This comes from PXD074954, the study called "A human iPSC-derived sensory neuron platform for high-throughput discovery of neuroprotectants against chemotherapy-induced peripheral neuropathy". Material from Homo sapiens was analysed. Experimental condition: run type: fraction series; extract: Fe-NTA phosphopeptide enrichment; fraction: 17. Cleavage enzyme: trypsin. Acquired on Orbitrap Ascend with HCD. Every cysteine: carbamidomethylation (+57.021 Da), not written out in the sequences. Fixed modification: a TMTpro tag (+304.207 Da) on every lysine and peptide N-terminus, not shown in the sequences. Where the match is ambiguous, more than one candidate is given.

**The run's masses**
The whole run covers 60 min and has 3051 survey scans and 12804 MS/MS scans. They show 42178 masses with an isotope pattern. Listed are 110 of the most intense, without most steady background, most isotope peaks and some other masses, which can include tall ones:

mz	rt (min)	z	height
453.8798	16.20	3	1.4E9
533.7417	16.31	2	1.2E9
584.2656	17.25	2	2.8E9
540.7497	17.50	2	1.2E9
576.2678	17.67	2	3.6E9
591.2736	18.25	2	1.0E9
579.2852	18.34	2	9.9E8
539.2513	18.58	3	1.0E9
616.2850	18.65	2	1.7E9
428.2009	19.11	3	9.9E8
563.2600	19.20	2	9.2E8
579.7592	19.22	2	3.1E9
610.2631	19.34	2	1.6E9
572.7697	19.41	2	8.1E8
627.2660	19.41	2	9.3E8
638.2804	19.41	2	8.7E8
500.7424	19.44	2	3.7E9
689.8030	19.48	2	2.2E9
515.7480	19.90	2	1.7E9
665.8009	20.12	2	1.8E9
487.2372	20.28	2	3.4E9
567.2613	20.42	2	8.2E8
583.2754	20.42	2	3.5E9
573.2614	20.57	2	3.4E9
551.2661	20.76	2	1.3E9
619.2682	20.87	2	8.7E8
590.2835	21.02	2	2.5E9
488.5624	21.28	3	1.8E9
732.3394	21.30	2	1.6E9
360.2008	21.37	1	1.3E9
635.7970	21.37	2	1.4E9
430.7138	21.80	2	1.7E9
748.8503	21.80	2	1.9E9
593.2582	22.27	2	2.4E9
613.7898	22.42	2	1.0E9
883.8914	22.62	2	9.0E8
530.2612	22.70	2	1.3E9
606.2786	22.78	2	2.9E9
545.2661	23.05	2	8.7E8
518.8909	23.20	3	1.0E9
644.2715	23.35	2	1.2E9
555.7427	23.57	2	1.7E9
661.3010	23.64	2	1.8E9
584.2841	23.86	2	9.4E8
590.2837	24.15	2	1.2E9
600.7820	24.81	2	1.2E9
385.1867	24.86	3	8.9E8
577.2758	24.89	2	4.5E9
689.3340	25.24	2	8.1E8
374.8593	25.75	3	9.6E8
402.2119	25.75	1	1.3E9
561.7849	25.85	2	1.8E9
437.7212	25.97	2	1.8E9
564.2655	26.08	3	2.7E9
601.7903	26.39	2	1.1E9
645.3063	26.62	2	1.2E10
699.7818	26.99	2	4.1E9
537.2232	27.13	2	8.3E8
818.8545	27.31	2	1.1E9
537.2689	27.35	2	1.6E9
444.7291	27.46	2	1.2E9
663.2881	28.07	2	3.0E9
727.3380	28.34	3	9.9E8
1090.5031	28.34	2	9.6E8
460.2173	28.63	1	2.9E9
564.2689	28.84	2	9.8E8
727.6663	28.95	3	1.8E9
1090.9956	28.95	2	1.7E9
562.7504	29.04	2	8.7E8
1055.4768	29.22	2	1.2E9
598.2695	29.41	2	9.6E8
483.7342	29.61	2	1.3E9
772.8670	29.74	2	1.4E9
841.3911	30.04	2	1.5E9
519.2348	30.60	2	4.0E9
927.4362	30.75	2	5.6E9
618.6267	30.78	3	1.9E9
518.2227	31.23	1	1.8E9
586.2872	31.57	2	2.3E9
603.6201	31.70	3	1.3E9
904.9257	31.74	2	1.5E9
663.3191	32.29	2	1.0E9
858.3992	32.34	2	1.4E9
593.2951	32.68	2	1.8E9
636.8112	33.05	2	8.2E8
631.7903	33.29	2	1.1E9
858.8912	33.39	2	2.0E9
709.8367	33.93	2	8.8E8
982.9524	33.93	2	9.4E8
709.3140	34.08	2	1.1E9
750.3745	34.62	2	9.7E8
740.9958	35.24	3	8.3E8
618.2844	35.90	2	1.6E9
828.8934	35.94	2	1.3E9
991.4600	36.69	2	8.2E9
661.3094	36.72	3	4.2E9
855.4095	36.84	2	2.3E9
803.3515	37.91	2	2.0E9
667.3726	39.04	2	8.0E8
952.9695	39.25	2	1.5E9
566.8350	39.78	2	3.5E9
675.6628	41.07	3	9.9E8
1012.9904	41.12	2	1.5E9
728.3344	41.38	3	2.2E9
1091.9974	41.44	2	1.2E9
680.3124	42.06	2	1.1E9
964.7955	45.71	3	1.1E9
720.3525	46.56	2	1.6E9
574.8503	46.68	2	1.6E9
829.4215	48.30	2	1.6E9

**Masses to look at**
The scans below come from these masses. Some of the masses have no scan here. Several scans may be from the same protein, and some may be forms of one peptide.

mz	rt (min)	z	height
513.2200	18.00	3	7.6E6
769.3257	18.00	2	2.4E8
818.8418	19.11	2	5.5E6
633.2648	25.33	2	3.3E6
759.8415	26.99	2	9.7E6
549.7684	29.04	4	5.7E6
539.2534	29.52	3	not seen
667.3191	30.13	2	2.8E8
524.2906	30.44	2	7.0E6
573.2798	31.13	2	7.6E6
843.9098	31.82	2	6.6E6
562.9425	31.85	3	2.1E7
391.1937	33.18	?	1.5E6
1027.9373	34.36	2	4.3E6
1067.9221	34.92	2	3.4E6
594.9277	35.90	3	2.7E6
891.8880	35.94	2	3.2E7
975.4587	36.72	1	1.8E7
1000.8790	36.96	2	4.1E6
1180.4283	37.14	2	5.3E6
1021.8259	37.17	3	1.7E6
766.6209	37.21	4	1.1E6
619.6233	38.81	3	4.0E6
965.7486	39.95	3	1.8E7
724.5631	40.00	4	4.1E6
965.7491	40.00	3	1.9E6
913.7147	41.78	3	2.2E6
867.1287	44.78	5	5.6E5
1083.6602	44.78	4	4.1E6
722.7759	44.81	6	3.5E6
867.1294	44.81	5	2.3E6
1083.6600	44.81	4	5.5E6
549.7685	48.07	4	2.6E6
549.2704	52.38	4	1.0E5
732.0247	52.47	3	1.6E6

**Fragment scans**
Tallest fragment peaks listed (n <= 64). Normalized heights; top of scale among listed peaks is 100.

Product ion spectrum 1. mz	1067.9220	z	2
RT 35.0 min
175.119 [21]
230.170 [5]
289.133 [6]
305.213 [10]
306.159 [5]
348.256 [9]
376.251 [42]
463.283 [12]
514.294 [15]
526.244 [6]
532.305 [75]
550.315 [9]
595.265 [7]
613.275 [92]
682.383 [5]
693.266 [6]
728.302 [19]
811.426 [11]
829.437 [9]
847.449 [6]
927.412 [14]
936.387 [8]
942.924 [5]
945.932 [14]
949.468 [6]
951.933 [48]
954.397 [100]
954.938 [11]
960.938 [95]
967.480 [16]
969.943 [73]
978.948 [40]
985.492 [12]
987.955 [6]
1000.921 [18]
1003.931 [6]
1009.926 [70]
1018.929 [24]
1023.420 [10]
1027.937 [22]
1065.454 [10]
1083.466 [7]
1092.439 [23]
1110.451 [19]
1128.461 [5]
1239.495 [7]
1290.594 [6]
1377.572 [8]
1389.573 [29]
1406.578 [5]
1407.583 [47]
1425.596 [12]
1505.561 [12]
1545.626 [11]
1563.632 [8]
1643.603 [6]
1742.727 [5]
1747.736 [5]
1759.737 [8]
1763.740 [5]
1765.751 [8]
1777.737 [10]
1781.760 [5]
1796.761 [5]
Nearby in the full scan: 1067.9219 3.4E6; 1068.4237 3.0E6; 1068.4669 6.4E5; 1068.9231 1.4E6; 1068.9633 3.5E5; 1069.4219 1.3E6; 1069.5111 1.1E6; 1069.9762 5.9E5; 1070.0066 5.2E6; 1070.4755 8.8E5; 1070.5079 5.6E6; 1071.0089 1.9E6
Top candidate: ASS[+79.9663]PAESS[+79.9663]PEDSGYMR
ID confidence: 95%
Other candidates: n/a
Explained peaks: 954.397: y8+, 613.275: y5+, 532.305: b3-H3PO4+, 1407.583: y13-H3PO4+, 376.251: b1+, 1018.929: precursor-H3PO4++, 175.119: y1+, 728.302: y6+, 1110.451: y10-H3PO4+, 927.412: b6+, 1505.561: y13+, 463.283: b2+, 305.213: whole tag, 1023.420: y9-H3PO4+, 829.437: b6-H3PO4+, 348.256: a1+, 936.387: y8-H2O+, 1083.466: b8-H3PO4+, 1239.495: y11-H3PO4+, 595.265: y5-H2O+, 289.133: y2-NH3+, 526.244: y4+, 306.159: y2+

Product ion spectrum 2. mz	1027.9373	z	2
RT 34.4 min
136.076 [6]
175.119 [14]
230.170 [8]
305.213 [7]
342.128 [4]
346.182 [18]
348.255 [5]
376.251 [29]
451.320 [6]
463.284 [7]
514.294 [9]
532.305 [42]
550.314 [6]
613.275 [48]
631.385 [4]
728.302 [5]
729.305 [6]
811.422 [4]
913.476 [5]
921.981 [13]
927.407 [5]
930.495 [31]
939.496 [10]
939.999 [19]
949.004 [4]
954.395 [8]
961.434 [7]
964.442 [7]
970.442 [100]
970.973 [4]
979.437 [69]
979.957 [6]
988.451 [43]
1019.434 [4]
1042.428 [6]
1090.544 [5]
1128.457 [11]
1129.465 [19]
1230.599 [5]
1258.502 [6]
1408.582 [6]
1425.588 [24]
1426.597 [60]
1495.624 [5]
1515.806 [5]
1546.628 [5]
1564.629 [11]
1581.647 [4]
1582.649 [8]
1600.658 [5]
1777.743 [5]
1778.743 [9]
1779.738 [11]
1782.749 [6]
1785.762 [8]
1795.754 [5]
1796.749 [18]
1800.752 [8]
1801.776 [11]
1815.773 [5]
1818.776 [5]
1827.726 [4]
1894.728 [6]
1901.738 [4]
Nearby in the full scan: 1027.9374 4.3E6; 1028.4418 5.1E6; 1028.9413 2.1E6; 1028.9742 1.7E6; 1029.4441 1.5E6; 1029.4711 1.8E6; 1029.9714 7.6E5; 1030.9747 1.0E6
Relative to scan 1, this peptide measures about 79.97 Da lighter. The peaks in common include that scan's b1+, b2+, b6+, y1+, y5+, y6+ and y8+. Shifted by that mass: that scan's y13+ to 1425.588.
Top candidate: ASS[+79.9663]PAESSPEDSGYMR
ID confidence: 99%
Other candidates: n/a
Explained peaks: 613.275: y5+, 532.305: b3-H3PO4+, 376.251: b1+, 1425.588: y13+, 175.119: y1+, 1128.457: y10+, 954.395: y8+, 305.213: whole tag, 463.284: b2+, 136.076: Y immonium, 348.255: a1+, 728.302: y6+, 927.407: b6+, 1581.647: y15-H3PO4+, 342.128: PED internal

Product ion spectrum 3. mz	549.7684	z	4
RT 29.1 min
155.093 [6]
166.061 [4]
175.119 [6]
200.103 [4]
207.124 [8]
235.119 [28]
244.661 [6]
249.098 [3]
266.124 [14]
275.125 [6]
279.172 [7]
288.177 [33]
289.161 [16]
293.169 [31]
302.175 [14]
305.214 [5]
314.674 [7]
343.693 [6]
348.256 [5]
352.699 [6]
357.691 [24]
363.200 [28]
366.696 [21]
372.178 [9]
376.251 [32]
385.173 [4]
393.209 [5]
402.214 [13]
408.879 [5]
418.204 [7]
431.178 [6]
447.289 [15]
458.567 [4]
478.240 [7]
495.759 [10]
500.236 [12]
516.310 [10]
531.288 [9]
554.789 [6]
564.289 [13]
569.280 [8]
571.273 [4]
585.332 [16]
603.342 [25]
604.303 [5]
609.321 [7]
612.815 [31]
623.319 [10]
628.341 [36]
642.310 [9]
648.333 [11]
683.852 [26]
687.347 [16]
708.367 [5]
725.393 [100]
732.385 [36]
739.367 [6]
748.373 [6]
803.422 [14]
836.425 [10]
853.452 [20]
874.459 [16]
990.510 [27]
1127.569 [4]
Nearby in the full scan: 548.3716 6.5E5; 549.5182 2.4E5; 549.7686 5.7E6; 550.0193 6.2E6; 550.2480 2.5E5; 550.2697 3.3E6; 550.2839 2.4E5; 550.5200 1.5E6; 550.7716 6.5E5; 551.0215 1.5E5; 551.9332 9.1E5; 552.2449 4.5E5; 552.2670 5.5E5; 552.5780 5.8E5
Top candidate: AASS[+79.9663]EAAPHHQPPLENR
ID confidence: 50%
Other candidates: AAS[+79.9663]SEAAPHHQPPLENR 50%
The doubt is over which residue is modified.
Explained peaks, taking the likeliest candidate: 725.393: y6+, 628.341: y5+, 732.385: b5-H3PO4+, 376.251: b1+, 612.815: y10++, 235.119: PH internal, 363.200: y6++, 990.510: y8+, 683.852: y12++, 603.342: b4-H3PO4+, 853.452: y7+, 687.347: b11-H3PO4++, 289.161: y2+, 874.459: b7-H3PO4+, 447.289: b2+, 803.422: b6-H3PO4+, 266.124: HQ internal, 564.289: y9++, 500.236: PHHQ internal, 648.333: y11++, 836.425: y7-NH3+, 623.319: b10-H3PO4++, 495.759: y8++, 516.310: b3-H2O+, 531.288: y4+, 372.178: PHH internal, 207.124: PH-CO internal, 314.674: y5++, 418.204: y3+, 275.125: HH internal, 748.373: y13++, 554.789: b9-H3PO4++, 175.119: y1+, 739.367: y13-H2O++, 708.367: y6-NH3+, 408.879: y10+++, 348.256: a1+, 604.303: y10-NH3++, 305.214: whole tag, 1127.569: y9+

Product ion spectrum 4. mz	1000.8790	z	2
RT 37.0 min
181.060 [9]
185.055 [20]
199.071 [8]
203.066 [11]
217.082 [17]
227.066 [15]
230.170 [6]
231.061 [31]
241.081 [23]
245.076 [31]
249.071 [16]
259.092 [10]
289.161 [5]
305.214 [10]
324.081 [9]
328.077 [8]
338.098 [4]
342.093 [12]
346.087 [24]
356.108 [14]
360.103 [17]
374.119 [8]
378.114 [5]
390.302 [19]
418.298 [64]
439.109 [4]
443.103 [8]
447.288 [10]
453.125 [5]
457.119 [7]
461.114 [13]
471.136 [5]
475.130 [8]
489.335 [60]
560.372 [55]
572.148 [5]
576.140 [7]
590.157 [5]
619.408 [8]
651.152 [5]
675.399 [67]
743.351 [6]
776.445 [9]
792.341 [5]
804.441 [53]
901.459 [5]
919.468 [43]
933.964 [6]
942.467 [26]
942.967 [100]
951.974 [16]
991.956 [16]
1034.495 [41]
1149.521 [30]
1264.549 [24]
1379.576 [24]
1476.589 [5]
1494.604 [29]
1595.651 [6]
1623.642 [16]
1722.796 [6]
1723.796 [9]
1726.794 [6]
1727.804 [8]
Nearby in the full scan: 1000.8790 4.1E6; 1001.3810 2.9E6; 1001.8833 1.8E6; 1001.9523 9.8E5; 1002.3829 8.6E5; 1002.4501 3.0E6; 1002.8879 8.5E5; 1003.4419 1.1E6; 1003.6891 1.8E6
Top candidate: LAADEDDDDDDEEDD
ID confidence: 99%
Other candidates: n/a
Explained peaks: 675.399: b4+, 418.298: b1+, 489.335: b2+, 560.372: b3+, 804.441: b5+, 919.468: b6+, 1034.495: b7+, 231.061: y2-H2O+, 245.076: DE internal, 1149.521: b8+, 1494.604: b11+, 1264.549: b9+, 1379.576: b10+, 346.087: DDD internal, 241.081: EE-H2O internal, 390.302: a1+, 360.103: y3-H2O+, 217.082: DE-CO internal, 1623.642: b12+, 249.071: y2+, 227.066: DE-H2O internal, 356.108: DEE-H2O internal, 461.114: DDDD internal, 305.214: whole tag, 259.092: EE internal, 776.445: a5+, 475.130: DEDD internal, 374.119: DEE internal, 1595.651: a12+, 1476.589: b11-H2O+, 378.114: y3+, 901.459: b6-H2O+

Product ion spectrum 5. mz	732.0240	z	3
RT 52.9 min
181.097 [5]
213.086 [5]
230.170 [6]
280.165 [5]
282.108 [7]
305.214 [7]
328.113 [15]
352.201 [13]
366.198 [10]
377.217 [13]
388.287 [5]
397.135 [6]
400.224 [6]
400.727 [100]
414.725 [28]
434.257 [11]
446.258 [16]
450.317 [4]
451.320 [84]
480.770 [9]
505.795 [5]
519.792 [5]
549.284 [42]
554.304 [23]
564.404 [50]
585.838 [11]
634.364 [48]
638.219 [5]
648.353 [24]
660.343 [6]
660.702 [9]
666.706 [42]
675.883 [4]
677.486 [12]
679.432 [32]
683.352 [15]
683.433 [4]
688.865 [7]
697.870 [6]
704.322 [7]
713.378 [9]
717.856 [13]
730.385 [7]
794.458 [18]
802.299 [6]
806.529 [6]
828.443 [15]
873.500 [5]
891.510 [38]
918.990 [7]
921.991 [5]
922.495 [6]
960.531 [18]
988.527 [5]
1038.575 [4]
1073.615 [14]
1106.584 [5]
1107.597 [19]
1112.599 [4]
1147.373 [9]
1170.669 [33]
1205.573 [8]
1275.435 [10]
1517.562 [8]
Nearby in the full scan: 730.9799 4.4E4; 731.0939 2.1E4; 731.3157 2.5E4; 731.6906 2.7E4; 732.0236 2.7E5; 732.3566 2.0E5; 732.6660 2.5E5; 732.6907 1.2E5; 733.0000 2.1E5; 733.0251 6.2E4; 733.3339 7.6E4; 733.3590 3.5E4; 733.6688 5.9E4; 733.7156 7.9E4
Top candidate: EDVT[+79.9663]PPLS[+79.9663]PDDLK
ID confidence: 99%
Other candidates: n/a
Explained peaks: 451.320: y1+, 564.404: y2+, 634.364: y9-H3PO4++, 549.284: b2+, 891.510: y5+, 1170.669: y8-H3PO4+, 679.432: y3+, 648.353: b3+, 794.458: y4+, 960.531: y6-H3PO4+, 446.258: y5++, 328.113: PDD internal, 683.352: y9++, 828.443: b5-H3PO4+, 1073.615: y7-H3PO4+, 585.838: y8-H3PO4++, 434.257: b1+, 480.770: y6-H3PO4++, 1205.573: b8-H3PO4+, 305.214: whole tag, 213.086: PD internal, 873.500: y5-H2O+, 1038.575: b7-H3PO4+

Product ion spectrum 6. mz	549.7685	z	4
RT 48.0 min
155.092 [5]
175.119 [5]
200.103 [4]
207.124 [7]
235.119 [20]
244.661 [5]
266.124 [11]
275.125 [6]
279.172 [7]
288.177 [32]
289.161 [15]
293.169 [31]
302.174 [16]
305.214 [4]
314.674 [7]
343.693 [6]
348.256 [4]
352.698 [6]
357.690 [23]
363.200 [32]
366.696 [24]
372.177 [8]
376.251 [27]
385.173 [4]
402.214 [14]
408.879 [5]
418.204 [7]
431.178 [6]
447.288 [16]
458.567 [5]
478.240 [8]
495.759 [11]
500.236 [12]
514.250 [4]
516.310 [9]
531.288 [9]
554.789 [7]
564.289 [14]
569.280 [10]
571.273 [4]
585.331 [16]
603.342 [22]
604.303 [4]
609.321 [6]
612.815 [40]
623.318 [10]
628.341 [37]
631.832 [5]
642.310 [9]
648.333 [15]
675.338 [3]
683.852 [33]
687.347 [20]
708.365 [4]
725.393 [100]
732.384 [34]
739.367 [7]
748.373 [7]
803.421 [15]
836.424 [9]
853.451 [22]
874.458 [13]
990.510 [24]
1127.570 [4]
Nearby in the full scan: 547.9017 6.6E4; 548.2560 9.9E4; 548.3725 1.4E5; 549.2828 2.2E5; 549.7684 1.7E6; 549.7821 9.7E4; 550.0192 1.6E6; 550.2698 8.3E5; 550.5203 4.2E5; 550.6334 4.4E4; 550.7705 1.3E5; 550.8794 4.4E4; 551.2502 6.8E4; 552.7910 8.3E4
Top candidate: AAS[+79.9663]SEAAPHHQPPLENR
ID confidence: 60%
Other candidates: AASS[+79.9663]EAAPHHQPPLENR 35%
The doubt is over which residue is modified.
Explained peaks, taking the likeliest candidate: 725.393: y6+, 612.815: y10++, 628.341: y5+, 732.384: b5-H3PO4+, 683.852: y12++, 363.200: y6++, 376.251: b1+, 990.510: y8+, 603.342: b4-H3PO4+, 853.451: y7+, 235.119: PH internal, 687.347: b11-H3PO4++, 447.288: b2+, 803.421: b6-H3PO4+, 289.161: y2+, 648.333: y11++, 564.289: y9++, 874.458: b7-H3PO4+, 500.236: PHHQ internal, 495.759: y8++, 266.124: HQ internal, 623.318: b10-H3PO4++, 516.310: b3-H3PO4+, 531.288: y4+, 836.424: y7-NH3+, 372.177: PHH internal, 314.674: y5++, 748.373: y13++, 207.124: PH-CO internal, 739.367: y13-H2O++, 418.204: y3+, 554.789: b9-H3PO4++, 275.125: HH internal, 408.879: y10+++, 175.119: y1+, 305.214: whole tag, 348.256: a1+, 604.303: y10-NH3++, 708.365: y6-NH3+, 1127.570: y9+, 675.338: y12-NH3++

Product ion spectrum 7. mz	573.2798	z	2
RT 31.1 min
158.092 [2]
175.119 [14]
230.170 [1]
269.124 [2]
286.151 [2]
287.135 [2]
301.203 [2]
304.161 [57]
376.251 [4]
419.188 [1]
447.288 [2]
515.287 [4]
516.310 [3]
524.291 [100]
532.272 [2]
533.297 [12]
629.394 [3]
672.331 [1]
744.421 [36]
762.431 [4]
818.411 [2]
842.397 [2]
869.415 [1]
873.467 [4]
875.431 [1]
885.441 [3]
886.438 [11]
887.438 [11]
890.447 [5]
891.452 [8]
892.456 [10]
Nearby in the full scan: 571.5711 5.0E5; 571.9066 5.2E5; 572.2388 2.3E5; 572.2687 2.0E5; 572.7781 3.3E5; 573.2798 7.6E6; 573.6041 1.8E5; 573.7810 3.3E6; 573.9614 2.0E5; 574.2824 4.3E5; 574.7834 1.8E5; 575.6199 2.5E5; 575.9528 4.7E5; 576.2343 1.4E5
Top candidate: AAS[+79.9663]LDER
ID confidence: 99%
Other candidates: n/a
Explained peaks: 524.291: precursor-H3PO4++, 304.161: y2+, 744.421: b5-H3PO4+, 175.119: y1+, 376.251: b1+, 873.467: b6-H3PO4+, 516.310: b3-H3PO4+, 629.394: b4-H3PO4+, 286.151: y2-H2O+, 532.272: y4+, 287.135: y2-NH3+, 158.092: y1-NH3+, 842.397: b5+, 447.288: b2+, 672.331: y6-H3PO4+, 419.188: y3+

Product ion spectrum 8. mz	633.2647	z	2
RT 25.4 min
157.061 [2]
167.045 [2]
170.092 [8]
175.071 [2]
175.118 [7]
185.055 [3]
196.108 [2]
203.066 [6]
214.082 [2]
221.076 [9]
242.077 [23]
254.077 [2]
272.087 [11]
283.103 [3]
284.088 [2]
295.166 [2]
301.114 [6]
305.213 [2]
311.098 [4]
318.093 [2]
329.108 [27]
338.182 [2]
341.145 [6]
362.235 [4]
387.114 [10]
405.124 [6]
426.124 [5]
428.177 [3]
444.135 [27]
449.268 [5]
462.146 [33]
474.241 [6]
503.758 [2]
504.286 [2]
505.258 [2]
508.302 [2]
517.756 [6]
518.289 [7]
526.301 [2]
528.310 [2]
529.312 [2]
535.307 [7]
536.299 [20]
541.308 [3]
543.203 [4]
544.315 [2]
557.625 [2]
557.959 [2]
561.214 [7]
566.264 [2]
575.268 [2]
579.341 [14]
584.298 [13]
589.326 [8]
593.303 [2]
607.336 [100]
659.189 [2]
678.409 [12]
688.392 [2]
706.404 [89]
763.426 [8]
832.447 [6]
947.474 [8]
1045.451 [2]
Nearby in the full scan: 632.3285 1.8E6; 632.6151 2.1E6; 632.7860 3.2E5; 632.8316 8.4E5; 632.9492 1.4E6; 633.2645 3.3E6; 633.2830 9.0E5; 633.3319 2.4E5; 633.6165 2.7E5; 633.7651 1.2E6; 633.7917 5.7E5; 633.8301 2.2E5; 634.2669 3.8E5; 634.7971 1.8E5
Top candidate: GSSAVGS[+79.9663]DSD
ID confidence: 99%
Other candidates: n/a
Explained peaks: 607.336: b4+, 706.404: b5+, 462.146: y5-H3PO4+, 536.299: b3+, 579.341: a4+, 678.409: a5+, 221.076: y2+, 589.326: b4-H2O+, 947.474: b8-H3PO4+, 763.426: b6+, 518.289: b3-H2O+, 561.214: y6-H3PO4+, 832.447: b7-H3PO4+, 405.124: y4-H3PO4+, 203.066: y2-H2O+, 449.268: b2+, 362.235: b1+, 175.071: SS internal, 157.061: SS-H2O internal, 508.302: a3+, 688.392: b5-H2O+, 318.093: y3-H2O+, 1045.451: b8+, 305.213: whole tag, 659.189: y6+

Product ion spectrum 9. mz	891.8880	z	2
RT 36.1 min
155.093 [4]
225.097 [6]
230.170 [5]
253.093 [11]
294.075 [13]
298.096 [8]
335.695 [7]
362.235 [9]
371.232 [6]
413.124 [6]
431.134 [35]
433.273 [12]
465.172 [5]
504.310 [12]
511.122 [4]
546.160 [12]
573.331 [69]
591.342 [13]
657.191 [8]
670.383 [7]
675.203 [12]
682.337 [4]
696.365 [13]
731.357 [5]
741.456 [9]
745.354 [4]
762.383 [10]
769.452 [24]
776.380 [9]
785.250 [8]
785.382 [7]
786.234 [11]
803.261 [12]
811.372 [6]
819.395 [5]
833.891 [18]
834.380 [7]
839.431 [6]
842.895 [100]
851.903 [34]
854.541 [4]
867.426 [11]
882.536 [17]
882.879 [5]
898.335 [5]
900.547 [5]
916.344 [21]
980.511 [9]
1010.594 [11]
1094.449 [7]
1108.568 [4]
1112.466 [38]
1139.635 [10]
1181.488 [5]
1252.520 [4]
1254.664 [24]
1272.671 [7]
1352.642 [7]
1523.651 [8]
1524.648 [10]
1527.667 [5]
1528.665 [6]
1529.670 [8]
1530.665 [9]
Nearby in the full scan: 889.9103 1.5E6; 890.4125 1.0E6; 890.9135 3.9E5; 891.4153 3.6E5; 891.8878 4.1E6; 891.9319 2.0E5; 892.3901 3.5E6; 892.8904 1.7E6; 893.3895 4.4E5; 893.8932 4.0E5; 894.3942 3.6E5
Top candidate: GAAS[+79.9663]PVLQEDHCD
ID confidence: 99%
Other candidates: n/a
Explained peaks: 842.895: precursor-H3PO4++, 573.331: b4-H3PO4+, 1112.466: y9+, 431.134: y3+, 1254.664: b10-H3PO4+, 769.452: b6-H3PO4+, 916.344: y7+, 882.536: b7-H3PO4+, 294.075: y2+, 696.365: b11-H3PO4++, 504.310: b3+, 433.273: b2+, 675.203: y5+, 546.160: y4+, 803.261: y6+, 253.093: DH internal, 1010.594: b8-H3PO4+, 786.234: y6-NH3+, 867.426: b6+, 1139.635: b9-H3PO4+, 776.380: b12-H3PO4++, 362.235: b1+, 980.511: b7+, 298.096: HC internal, 785.250: y6-H2O+, 657.191: y5-H2O+, 1352.642: b10+, 1094.449: y9-H2O+, 670.383: b5-H3PO4+, 225.097: DH-CO internal, 839.431: a6+, 413.124: y3-H2O+, 1181.488: y10-H3PO4+, 882.879: precursor-H2O++, 898.335: y7-H2O+, 745.354: b11++, 1252.520: y11-H3PO4+, 1108.568: b8+, 682.337: PVLQED internal

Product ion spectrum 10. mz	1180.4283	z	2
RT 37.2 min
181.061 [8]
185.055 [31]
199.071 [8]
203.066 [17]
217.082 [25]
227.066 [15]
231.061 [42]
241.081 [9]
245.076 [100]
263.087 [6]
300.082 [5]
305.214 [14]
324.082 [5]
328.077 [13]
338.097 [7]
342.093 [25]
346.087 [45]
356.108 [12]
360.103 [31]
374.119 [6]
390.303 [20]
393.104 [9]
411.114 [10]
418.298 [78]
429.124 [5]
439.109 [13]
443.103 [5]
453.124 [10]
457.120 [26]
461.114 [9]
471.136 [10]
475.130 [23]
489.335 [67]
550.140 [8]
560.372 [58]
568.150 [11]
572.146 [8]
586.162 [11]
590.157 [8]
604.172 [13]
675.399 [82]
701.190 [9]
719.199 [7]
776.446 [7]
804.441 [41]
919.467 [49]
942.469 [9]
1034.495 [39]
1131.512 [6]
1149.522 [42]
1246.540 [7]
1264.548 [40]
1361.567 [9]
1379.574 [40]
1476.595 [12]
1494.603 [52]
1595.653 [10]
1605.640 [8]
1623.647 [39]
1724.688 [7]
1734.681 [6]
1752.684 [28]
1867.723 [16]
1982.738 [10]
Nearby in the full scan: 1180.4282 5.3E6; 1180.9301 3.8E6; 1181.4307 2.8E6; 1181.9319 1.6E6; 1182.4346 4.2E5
Compared with scan 4, the neutral mass is about 359.10 Da heavier. Recurring here: that scan's b5+, b6+, b7+, b8+, b9+, b10+, b11+ and b12+.
Top candidate: LAADEDDDDDDEEDDDED
ID confidence: 99%
Other candidates: n/a
Explained peaks: 245.076: y2-H2O+, 675.399: b4+, 418.298: b1+, 489.335: b2+, 560.372: b3+, 1494.603: b11+, 919.467: b6+, 346.087: DDD internal, 231.061: DD internal, 1149.522: b8+, 804.441: b5+, 1379.574: b10+, 1264.548: b9+, 1623.647: b12+, 1034.495: b7+, 360.103: y3-H2O+, 1752.684: b13+, 475.130: y4-H2O+, 390.303: a1+, 203.066: DD-CO internal, 1867.723: b14+, 305.214: whole tag, 1476.595: b11-H2O+, 356.108: DEE-H2O internal, 1595.653: a12+, 1982.738: b15+, 1361.567: b10-H2O+, 461.114: DDDD internal, 590.157: y5-H2O+, 1605.640: b12-H2O+, 719.199: y6-H2O+, 1246.540: b9-H2O+, 1724.688: a13+, 776.446: a5+, 374.119: DEE internal, 263.087: y2+, 1734.681: b13-H2O+, 1131.512: b8-H2O+

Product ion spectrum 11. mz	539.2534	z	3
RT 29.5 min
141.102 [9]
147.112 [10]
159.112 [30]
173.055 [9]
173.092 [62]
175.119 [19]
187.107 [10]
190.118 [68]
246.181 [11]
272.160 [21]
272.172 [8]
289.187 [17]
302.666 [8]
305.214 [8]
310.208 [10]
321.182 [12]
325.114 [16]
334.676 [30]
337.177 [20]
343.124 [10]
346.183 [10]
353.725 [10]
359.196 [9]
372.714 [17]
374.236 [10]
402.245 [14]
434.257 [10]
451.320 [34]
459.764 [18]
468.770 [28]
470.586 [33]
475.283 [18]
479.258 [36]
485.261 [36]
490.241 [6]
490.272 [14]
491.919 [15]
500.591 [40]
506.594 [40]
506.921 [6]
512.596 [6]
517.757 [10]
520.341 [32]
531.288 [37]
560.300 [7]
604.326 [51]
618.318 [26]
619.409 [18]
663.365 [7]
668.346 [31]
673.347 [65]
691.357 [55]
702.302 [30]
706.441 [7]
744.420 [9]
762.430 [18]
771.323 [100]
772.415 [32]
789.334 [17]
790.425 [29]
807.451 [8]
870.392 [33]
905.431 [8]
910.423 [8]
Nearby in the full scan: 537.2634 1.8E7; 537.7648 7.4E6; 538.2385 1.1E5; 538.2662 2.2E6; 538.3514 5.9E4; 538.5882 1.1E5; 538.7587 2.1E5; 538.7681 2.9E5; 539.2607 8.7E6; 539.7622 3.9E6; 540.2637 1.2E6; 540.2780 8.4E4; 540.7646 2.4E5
Top candidate: ETS[+79.9663]M[+15.9949]VHELNR
ID confidence: 55%
Other candidates: ET[+79.9663]SM[+15.9949]VHELNR 45%
The doubt is over which residue is modified.
Explained peaks, taking the likeliest candidate: 604.326: b3-H3PO4+, 506.594: precursor-H3PO4+++, 531.288: y4+, 668.346: y5+, 702.302: b3+, 334.676: y5++, 175.119: y1+, 402.245: y3+, 434.257: b1+, 305.214: whole tag

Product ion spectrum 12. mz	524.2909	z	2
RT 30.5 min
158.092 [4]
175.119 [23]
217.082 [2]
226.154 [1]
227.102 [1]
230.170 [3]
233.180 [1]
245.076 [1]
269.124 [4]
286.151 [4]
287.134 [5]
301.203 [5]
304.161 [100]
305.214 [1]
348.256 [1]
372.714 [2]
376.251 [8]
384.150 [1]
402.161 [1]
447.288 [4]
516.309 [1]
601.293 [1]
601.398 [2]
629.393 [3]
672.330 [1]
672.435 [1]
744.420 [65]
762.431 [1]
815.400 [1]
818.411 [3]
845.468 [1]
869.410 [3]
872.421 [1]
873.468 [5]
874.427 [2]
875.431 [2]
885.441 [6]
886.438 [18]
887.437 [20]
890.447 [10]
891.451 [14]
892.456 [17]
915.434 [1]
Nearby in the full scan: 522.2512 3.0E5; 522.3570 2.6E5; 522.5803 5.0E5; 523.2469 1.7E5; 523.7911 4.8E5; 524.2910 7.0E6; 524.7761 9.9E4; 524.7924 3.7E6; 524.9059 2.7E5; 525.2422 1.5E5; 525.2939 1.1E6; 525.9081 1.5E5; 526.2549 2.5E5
Relative to scan 7, the neutral mass is about 97.98 Da lighter. Recurring here: scan 7's b1+, b2+, y1+ and y2+. Moved by the same mass: scan 7's b5+ to 744.420.
Top candidate: AAS[-18.0106]LDER
ID confidence: 85%
Other candidates: n/a
Explained peaks: 304.161: y2+, 744.420: b5+, 175.119: y1+, 376.251: b1+, 873.468: b6+, 287.134: y2-NH3+, 286.151: y2-H2O+, 447.288: b2+, 158.092: y1-NH3+, 629.393: b4+, 601.398: a4+, 217.082: DE-CO internal, 348.256: a1+, 672.330: y6+, 601.293: y5+, 305.214: whole tag, 845.468: a6+, 402.161: y3-NH3+, 516.309: b3+, 245.076: DE internal

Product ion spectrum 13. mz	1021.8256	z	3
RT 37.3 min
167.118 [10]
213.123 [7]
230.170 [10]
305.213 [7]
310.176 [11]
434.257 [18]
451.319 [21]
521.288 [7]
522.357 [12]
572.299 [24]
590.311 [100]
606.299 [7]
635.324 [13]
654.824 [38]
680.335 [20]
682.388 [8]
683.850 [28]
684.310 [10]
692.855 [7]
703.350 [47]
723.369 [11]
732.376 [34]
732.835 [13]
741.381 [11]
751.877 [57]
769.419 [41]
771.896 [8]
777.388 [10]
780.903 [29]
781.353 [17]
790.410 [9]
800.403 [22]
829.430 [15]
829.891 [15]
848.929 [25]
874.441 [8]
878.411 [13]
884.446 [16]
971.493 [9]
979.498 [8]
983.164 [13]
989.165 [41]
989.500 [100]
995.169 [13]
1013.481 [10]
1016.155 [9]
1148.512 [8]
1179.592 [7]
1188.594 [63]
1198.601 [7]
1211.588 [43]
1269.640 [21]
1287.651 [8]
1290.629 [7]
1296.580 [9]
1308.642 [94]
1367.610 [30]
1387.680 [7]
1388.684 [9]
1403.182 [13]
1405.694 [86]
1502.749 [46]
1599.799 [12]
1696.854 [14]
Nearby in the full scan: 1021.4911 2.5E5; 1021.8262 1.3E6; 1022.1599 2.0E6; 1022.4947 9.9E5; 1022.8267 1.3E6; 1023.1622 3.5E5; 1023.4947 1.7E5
Top candidate: ESS[+79.9663]PPREEAPPPPPPTEDSCAK
ID confidence: 98%
Other candidates: n/a
Explained peaks: 989.500: precursor-H3PO4+++ isotope, 590.311: b3-H3PO4+, 1308.642: y9+, 1405.694: y10+, 1188.594: y19++, 751.877: y11++, 703.350: y10++, 1502.749: y11+, 1211.588: y8+, 769.419: y4+, 989.165: precursor-H3PO4+++, 654.824: y9++, 732.376: b11-H3PO4++, 1367.610: b9+, 780.903: b12-H3PO4++, 683.850: b10-H3PO4++, 848.929: y13++, 800.403: y12++, 451.319: y1+, 1269.640: b9-H3PO4+, 680.335: PPREEA internal, 434.257: b1+, 884.446: y5+, 829.891: b12++, 829.430: b13-H3PO4++, 1696.854: y13+, 732.835: b10++, 878.411: b13++, 635.324: b9-H3PO4++, 1599.799: y12+, 522.357: y2+, 684.310: b9++, 1013.481: y6+, 1296.580: b8+, 1388.684: y10-H2O+ isotope, 1016.155: precursor-NH3+++, 682.388: y3+, 1290.629: y9-H2O+, 305.213: whole tag, 1198.601: b8-H3PO4+, 1179.592: y19-H2O++, 1387.680: y10-H2O+, 606.299: y8++, 521.288: b2+

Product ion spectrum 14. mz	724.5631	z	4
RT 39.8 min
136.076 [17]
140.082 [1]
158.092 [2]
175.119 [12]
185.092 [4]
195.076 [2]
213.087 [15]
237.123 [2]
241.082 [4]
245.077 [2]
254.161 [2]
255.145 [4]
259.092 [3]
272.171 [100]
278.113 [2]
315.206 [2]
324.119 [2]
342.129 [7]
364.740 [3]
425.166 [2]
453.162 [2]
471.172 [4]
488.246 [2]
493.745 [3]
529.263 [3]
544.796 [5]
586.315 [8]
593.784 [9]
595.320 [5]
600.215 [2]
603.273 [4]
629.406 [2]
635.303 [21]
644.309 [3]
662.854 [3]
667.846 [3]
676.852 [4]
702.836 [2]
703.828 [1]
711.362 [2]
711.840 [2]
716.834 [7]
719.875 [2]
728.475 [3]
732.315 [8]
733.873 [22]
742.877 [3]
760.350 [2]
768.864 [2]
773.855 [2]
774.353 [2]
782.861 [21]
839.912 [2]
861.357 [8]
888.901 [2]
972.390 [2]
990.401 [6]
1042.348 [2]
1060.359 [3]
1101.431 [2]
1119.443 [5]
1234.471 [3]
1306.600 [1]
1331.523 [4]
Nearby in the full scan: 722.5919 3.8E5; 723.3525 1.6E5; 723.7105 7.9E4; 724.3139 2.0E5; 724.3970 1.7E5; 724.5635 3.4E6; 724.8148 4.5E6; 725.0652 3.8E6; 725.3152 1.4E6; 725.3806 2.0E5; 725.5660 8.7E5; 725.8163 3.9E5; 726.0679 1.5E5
Top candidate: RVS[+79.9663]VCAETYNPDEEEEDTDPR
ID confidence: 99%
Other candidates: n/a
Explained peaks: 272.171: y2+, 733.873: b10-H3PO4++, 782.861: b10++, 635.303: b8-H2O++, 136.076: Y immonium, 213.087: PD internal, 175.119: y1+, 593.784: b7++, 861.357: y7+, 732.315: y6+, 342.129: PDE internal, 716.834: b9-H2O++, 990.401: y8+, 544.796: b7-H3PO4++, 1119.443: y9+, 595.320: b8-H3PO4++, 676.852: b9-H3PO4++, 185.092: PD-CO internal, 603.273: y5+, 255.145: y2-NH3+, 241.082: EE-H2O internal, 1331.523: y11+, 471.172: PDEE internal, 529.263: b6++, 364.740: b4-H3PO4++, 259.092: EE internal, 1234.471: y10+, 644.309: b8++, 493.745: b5++, 728.475: b4-H3PO4+, 774.353: b10-NH3++, 254.161: y2-H2O+, 839.912: b12-H3PO4++, 773.855: b10-H2O++, 1101.431: y9-H2O+, 888.901: b12++, 278.113: YN internal, 488.246: y4+, 315.206: b3-H3PO4++, 324.119: PDE-H2O internal, 245.077: DE internal, 629.406: b3-H3PO4+, 600.215: PDEEE internal, 158.092: y1-NH3+, 972.390: y8-H2O+

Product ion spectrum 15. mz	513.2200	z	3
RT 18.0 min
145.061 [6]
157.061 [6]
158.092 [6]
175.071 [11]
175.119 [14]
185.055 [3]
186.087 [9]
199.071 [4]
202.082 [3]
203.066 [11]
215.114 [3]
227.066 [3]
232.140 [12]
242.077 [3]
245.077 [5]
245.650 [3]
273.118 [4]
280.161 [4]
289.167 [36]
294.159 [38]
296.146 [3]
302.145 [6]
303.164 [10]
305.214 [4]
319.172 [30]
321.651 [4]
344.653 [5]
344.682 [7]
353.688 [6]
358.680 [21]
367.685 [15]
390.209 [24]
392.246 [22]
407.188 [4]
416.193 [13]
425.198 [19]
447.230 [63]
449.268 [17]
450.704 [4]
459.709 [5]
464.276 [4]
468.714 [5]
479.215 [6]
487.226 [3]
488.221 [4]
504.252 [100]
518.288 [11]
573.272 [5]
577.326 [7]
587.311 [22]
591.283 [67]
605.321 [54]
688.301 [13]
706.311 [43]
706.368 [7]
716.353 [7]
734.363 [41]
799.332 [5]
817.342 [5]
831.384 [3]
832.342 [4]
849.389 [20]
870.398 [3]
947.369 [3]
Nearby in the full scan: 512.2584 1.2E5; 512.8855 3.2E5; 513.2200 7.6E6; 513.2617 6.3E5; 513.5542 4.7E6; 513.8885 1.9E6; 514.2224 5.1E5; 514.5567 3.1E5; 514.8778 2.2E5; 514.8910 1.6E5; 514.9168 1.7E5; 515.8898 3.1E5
Top candidate: SGS[+79.9663]SEDSGGASGR
ID confidence: 75%
Other candidates: SGSS[+79.9663]EDSGGASGR 25%
The doubt is over which residue is modified.
Explained peaks, taking the likeliest candidate: 504.252: y6+, 591.283: y7+, 447.230: y5+, 605.321: b4-H3PO4+, 706.311: y8+, 734.363: b5-H3PO4+, 319.172: y3+, 390.209: y4+, 392.246: b1+, 849.389: b6-H3PO4+, 449.268: b2+, 175.119: y1+, 688.301: y8-H2O+, 232.140: y2+, 518.288: b3-H3PO4+, 203.066: DS internal, 175.071: DS-CO internal, 186.087: GGA internal, 158.092: y1-NH3+, 145.061: SG internal, 302.145: y3-NH3+, 817.342: y9-H2O+, 245.077: ED internal, 344.653: y8-H2O++, 573.272: y7-H2O+, 832.342: b5+, 273.118: SGGA internal, 305.214: whole tag, 202.082: SGG internal, 227.066: ED-H2O internal, 487.226: y6-NH3+, 185.055: DS-H2O internal, 215.114: y2-NH3+, 296.146: y7++, 947.369: b6+

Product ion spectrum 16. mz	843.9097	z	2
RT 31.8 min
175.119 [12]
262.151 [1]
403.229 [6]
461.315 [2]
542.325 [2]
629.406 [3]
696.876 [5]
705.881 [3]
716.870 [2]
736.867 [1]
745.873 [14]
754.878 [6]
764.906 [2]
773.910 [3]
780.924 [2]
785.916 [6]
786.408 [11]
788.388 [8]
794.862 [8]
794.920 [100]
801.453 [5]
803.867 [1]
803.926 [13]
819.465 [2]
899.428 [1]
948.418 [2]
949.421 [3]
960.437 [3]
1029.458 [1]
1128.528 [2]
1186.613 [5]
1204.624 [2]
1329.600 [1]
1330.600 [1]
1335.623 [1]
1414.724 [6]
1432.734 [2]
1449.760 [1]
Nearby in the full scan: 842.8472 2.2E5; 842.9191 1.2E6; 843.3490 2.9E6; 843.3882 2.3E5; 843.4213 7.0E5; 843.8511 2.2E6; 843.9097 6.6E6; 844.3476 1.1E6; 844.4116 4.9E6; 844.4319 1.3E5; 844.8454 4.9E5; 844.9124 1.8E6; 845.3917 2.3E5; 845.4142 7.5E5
Top candidate: RVS[+79.9663]GDAAQDLDR
ID confidence: 99%
Other candidates: n/a
Explained peaks: 794.920: precursor-H3PO4++, 175.119: y1+, 788.388: y7+, 1414.724: b11-H3PO4+, 403.229: y3+, 1186.613: b9-H3PO4+, 801.453: b5-H3PO4+, 629.406: b3-H3PO4+, 960.437: y9+, 461.315: b1+, 1128.528: y11-H3PO4+, 1029.458: y10-H3PO4+, 899.428: b5+

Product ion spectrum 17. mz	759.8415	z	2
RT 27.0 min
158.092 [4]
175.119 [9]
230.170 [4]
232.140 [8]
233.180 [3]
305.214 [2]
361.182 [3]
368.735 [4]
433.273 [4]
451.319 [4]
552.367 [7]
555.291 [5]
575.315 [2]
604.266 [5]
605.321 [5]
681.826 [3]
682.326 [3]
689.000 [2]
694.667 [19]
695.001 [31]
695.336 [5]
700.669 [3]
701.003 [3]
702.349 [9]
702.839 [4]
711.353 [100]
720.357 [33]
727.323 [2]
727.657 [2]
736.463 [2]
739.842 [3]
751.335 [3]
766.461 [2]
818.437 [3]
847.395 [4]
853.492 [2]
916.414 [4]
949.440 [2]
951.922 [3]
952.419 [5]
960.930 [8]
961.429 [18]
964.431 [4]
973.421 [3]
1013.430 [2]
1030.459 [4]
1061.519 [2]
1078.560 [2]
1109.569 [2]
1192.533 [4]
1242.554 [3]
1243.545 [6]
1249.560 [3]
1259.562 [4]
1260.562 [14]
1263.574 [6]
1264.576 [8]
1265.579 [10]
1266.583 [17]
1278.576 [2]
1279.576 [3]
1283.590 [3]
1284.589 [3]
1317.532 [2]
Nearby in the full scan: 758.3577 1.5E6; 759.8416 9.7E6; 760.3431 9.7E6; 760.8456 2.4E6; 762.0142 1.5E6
Top candidate: S[+79.9663]NSLENEEGR
ID confidence: 60%
Other candidates: SNS[+79.9663]LENEEGR 25%
The doubt is over which residue is modified.
Explained peaks, taking the likeliest candidate: 175.119: y1+, 232.140: y2+, 604.266: y5+, 158.092: y1-NH3+, 916.414: y8-NH3+, 1030.459: y9-NH3+, 361.182: y3+, 751.335: precursor-NH3++, 305.214: whole tag, 575.315: b3-H3PO4+

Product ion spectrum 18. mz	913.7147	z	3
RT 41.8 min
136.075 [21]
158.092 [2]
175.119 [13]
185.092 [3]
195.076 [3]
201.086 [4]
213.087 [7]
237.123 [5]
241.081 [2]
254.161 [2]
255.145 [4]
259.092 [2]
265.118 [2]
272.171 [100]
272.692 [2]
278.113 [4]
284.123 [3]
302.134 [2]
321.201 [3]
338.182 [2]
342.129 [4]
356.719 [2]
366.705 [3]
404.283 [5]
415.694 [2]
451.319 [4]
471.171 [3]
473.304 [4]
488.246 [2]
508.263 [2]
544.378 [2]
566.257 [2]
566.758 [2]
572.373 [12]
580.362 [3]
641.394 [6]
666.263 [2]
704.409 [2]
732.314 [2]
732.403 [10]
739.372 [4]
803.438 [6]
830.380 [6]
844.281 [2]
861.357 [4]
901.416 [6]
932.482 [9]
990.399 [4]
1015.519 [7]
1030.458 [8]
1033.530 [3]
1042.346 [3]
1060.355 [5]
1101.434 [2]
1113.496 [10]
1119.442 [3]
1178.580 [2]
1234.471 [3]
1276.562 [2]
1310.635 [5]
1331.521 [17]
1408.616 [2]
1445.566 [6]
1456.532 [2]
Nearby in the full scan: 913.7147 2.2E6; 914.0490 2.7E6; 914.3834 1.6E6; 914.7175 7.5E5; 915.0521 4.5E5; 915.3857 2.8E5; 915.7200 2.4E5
Compared with scan 14, the neutral mass is about 156.10 Da lighter. Recurring here: scan 14's y2+, y4+, y6+, y7+, y8+, y9+, y10+ and y11+.
Top candidate: VS[+79.9663]VCAETYNPDEEEEDTDPR
ID confidence: 99%
Other candidates: n/a
Explained peaks: 272.171: y2+, 136.075: Y immonium, 1331.521: y11+, 175.119: y1+, 572.373: b3-H3PO4+, 732.403: b4-H3PO4+, 1113.496: b7-H2O+, 932.482: b6-H3PO4+, 1030.458: b6+, 213.087: PD internal, 901.416: b5+, 830.380: b4+, 1445.566: y12+, 803.438: b5-H3PO4+, 1310.635: b9-H3PO4+, 237.123: TY-CO internal, 404.283: b1+, 473.304: b2-H3PO4+, 201.086: AE internal, 861.357: y7+, 255.145: y2-NH3+, 342.129: PDE internal, 990.399: y8+, 278.113: YN internal, 1119.442: y9+, 284.123: AET-H2O internal, 185.092: PD-CO internal, 1033.530: b7-H3PO4+, 1234.471: y10+, 471.171: PDEE internal, 1408.616: b9+, 488.246: y4+, 666.263: y11++, 302.134: AET internal, 732.314: y6+, 1276.562: b8-H2O+, 1101.434: y9-H2O+, 241.081: EE-H2O internal, 259.092: EE internal, 158.092: y1-NH3+, 265.118: TY internal, 254.161: y2-H2O+

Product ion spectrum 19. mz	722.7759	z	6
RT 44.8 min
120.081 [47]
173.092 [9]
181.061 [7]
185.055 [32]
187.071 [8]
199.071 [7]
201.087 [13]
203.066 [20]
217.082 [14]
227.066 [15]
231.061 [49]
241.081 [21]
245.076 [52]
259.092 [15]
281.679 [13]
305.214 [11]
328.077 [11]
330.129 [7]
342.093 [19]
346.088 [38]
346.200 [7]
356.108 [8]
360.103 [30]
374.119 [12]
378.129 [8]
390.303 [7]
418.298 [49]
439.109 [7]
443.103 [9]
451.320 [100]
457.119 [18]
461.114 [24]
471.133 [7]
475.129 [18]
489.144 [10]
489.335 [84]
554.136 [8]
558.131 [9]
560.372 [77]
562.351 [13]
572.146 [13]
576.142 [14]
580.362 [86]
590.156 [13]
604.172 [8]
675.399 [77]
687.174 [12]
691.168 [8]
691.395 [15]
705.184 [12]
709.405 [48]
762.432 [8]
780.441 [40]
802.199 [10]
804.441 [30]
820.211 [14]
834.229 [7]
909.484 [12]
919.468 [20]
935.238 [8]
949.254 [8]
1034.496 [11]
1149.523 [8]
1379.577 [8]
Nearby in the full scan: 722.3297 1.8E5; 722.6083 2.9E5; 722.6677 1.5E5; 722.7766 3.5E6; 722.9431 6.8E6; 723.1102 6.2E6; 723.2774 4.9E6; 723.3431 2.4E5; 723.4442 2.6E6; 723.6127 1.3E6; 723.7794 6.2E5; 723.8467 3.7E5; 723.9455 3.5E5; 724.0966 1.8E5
Compared with scan 10, the neutral mass is about 1971.77 Da heavier. Recurring here: scan 10's b2+, b3+, b4+, b5+, b6+, b7+, b8+ and b10+.
Top candidate: LAADEDDDDDDEEDDDEDDDDDDFDDEEAEEK
ID confidence: 90%
Other candidates: n/a
Explained peaks: 451.320: y1+, 580.362: y2+, 489.335: b2+, 675.399: b4+, 560.372: b3+, 245.076: DE internal, 231.061: DD internal, 418.298: b1+, 709.405: y3+, 120.081: F immonium, 780.441: y4+, 346.088: DDD internal, 360.103: DED internal, 804.441: b5+, 461.114: DDDD internal, 241.081: EE-H2O internal, 919.468: b6+, 203.066: DD-CO internal, 342.093: DED-H2O internal, 475.129: DEDD internal, 691.395: y3-H2O+, 227.066: DE-H2O internal, 259.092: EE internal, 217.082: DE-CO internal, 281.679: y2-H2O++, 562.351: y2-H2O+, 201.087: EA internal, 909.484: y5+, 374.119: DEE internal, 305.214: whole tag, 1034.496: b7+, 489.144: DDEE internal, 173.092: EA-CO internal, 1149.523: b8+, 356.108: DEE-H2O internal, 378.129: DDF internal, 762.432: y4-H2O+, 187.071: AD internal, 1379.577: b10+, 330.129: EEA internal, 390.303: a1+, 346.200: y3-H2O++

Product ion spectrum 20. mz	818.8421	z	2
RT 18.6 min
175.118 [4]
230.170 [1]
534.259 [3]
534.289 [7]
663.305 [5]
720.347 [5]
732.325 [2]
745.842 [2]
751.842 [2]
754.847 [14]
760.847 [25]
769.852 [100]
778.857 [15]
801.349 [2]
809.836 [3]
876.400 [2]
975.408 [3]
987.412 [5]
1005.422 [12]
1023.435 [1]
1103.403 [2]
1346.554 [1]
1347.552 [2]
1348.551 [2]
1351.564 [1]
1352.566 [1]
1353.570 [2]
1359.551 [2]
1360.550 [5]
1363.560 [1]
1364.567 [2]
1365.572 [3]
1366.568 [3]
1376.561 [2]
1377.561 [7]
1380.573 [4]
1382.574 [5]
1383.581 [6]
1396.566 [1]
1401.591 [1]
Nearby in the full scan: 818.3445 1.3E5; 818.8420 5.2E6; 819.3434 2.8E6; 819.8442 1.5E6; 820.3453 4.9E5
Top candidate: GGDGESS[+79.9663]EGGSSAR
ID confidence: 75%
Other candidates: GGDGES[+79.9663]SEGGSSAR 15%
The doubt is over which residue is modified.
Explained peaks, taking the likeliest candidate: 769.852: precursor-H3PO4++, 1005.422: y11-H3PO4+, 534.289: b3+, 720.347: b5+, 663.305: y7+, 175.118: y1+, 534.259: y6+, 809.836: precursor-H2O++, 876.400: b7-H3PO4+, 1103.403: b8+, 732.325: y8-H3PO4+, 1364.567: b13-H3PO4+

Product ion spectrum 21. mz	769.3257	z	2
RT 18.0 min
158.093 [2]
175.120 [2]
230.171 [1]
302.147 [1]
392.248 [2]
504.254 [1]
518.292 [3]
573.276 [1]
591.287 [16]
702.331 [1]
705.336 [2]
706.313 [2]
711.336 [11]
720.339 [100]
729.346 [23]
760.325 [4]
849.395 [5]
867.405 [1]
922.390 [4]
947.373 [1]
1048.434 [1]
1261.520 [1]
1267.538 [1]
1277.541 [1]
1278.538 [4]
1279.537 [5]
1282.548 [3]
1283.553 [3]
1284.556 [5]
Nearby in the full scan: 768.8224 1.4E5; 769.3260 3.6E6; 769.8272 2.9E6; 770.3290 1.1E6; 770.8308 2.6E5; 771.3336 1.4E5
Top candidate: SGS[+79.9663]SEDSGGASGR
ID confidence: 95%
Other candidates: n/a
Explained peaks: 720.339: precursor-H3PO4++, 591.287: y7+, 849.395: b6-H3PO4+, 922.390: y10+, 760.325: precursor-H2O++, 518.292: b3-H3PO4+, 706.313: y8+, 175.120: y1+, 392.248: b1+, 158.093: y1-NH3+, 1048.434: y12-H3PO4+, 947.373: b6+, 504.254: y6+, 302.147: y3-NH3+, 573.276: y7-H2O+

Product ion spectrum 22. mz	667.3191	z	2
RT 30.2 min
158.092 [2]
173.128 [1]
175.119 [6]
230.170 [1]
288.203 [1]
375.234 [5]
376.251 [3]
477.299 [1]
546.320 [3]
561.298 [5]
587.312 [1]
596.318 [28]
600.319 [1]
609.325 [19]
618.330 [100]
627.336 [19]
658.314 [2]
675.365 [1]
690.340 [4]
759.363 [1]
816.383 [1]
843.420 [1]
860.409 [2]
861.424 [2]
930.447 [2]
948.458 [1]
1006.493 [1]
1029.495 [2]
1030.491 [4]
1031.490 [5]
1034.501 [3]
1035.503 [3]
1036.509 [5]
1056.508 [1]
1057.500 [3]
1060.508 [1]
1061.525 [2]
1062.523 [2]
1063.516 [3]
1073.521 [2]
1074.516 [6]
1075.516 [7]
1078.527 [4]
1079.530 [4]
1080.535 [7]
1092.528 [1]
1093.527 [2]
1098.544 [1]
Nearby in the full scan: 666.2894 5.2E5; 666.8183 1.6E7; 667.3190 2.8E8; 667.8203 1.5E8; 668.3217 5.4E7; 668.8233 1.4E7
Top candidate: ATS[+79.9663]EGESLR
ID confidence: 99%
Other candidates: n/a
Explained peaks: 618.330: precursor-H3PO4++, 175.119: y1+, 375.234: y3+, 561.298: y5+, 690.340: y6+, 376.251: b1+, 546.320: b3-H3PO4+, 861.424: b6-H3PO4+, 860.409: y8-H3PO4+, 158.092: y1-NH3+, 658.314: precursor-H2O++, 675.365: b4-H3PO4+, 948.458: b7-H3PO4+, 759.363: y7-H3PO4+, 288.203: y2+, 477.299: b2+

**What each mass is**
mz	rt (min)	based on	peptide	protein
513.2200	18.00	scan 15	SGS[+79.9663]SEDSGGASGR (site uncertain)	SPEG
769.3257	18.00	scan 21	SGS[+79.9663]SEDSGGASGR	SPEG
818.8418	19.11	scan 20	GGDGESS[+79.9663]EGGSSAR (site uncertain)	SPEG
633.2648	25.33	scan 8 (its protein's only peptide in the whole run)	GSSAVGS[+79.9663]DSD	INTS3 (rests on one peptide)
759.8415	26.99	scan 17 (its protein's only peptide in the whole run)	S[+79.9663]NSLENEEGR (site uncertain)	TRAPPC8 (rests on one peptide)
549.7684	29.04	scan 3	AASS[+79.9663]EAAPHHQPPLENR (site uncertain)	SPEG
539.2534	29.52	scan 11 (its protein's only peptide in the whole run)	ETS[+79.9663]M[+15.9949]VHELNR (site uncertain)	SEC61A1 (rests on one peptide)
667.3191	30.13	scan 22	ATS[+79.9663]EGESLR	SPEG
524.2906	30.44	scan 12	AAS[-18.0106]LDER	SPEG
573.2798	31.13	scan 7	AAS[+79.9663]LDER	SPEG
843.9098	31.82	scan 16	RVS[+79.9663]GDAAQDLDR	IRS2
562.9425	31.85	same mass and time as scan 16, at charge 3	RVS[+79.9663]GDAAQDLDR	IRS2
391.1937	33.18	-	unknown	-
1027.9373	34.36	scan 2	ASS[+79.9663]PAESSPEDSGYMR	IRS2
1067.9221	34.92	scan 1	ASS[+79.9663]PAESS[+79.9663]PEDSGYMR	IRS2
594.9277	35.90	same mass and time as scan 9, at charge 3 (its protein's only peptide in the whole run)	GAAS[+79.9663]PVLQEDHCD	JMY (rests on one peptide)
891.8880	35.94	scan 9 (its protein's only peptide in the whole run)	GAAS[+79.9663]PVLQEDHCD	JMY (rests on one peptide)
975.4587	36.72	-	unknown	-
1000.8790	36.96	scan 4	LAADEDDDDDDEEDD	NPM1
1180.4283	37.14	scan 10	LAADEDDDDDDEEDDDED	NPM1
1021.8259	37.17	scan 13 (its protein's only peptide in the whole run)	ESS[+79.9663]PPREEAPPPPPPTEDSCAK	SATB2 (rests on one peptide)
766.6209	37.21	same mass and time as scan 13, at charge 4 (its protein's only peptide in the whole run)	ESS[+79.9663]PPREEAPPPPPPTEDSCAK	SATB2 (rests on one peptide)
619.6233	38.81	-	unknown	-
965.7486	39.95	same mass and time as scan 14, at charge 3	RVS[+79.9663]VCAETYNPDEEEEDTDPR	PRKAR2A
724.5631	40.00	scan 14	RVS[+79.9663]VCAETYNPDEEEEDTDPR	PRKAR2A
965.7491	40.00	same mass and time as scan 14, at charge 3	RVS[+79.9663]VCAETYNPDEEEEDTDPR	PRKAR2A
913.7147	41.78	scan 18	VS[+79.9663]VCAETYNPDEEEEDTDPR	PRKAR2A
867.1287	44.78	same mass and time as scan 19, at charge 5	LAADEDDDDDDEEDDDEDDDDDDFDDEEAEEK	NPM1
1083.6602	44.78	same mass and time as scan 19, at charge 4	LAADEDDDDDDEEDDDEDDDDDDFDDEEAEEK	NPM1
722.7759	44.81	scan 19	LAADEDDDDDDEEDDDEDDDDDDFDDEEAEEK	NPM1
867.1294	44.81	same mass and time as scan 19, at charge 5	LAADEDDDDDDEEDDDEDDDDDDFDDEEAEEK	NPM1
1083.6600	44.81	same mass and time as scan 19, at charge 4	LAADEDDDDDDEEDDDEDDDDDDFDDEEAEEK	NPM1
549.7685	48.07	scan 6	AAS[+79.9663]SEAAPHHQPPLENR (site uncertain)	SPEG
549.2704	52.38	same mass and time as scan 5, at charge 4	EDVT[+79.9663]PPLS[+79.9663]PDDLK	MTCL1
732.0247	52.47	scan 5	EDVT[+79.9663]PPLS[+79.9663]PDDLK	MTCL1

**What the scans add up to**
- Scans 1, 2 and 16: 2 peptides of Insulin receptor substrate 2 (IRS2, Q9Y4H2). These scans cover residues 558-569 and 729-744 of its 1338 residues.
- Scans 3, 6, 7, 12, 15, 20, 21 and 22: 5 peptides of Striated muscle preferentially expressed protein kinase (SPEG, Q15772). These scans cover residues 474-480, 2107-2123, 2433-2446, 2471-2483 and 2494-2502 of its 3267 residues.
- Scans 4, 10 and 19: 3 peptides of Nucleophosmin (NPM1, P06748). These scans cover residues 158-189 of its 294 residues.
- Scans 14 and 18: 2 peptides of cAMP-dependent protein kinase type II-alpha regulatory subunit (PRKAR2A, P13861). These scans cover residues 97-117 of its 404 residues.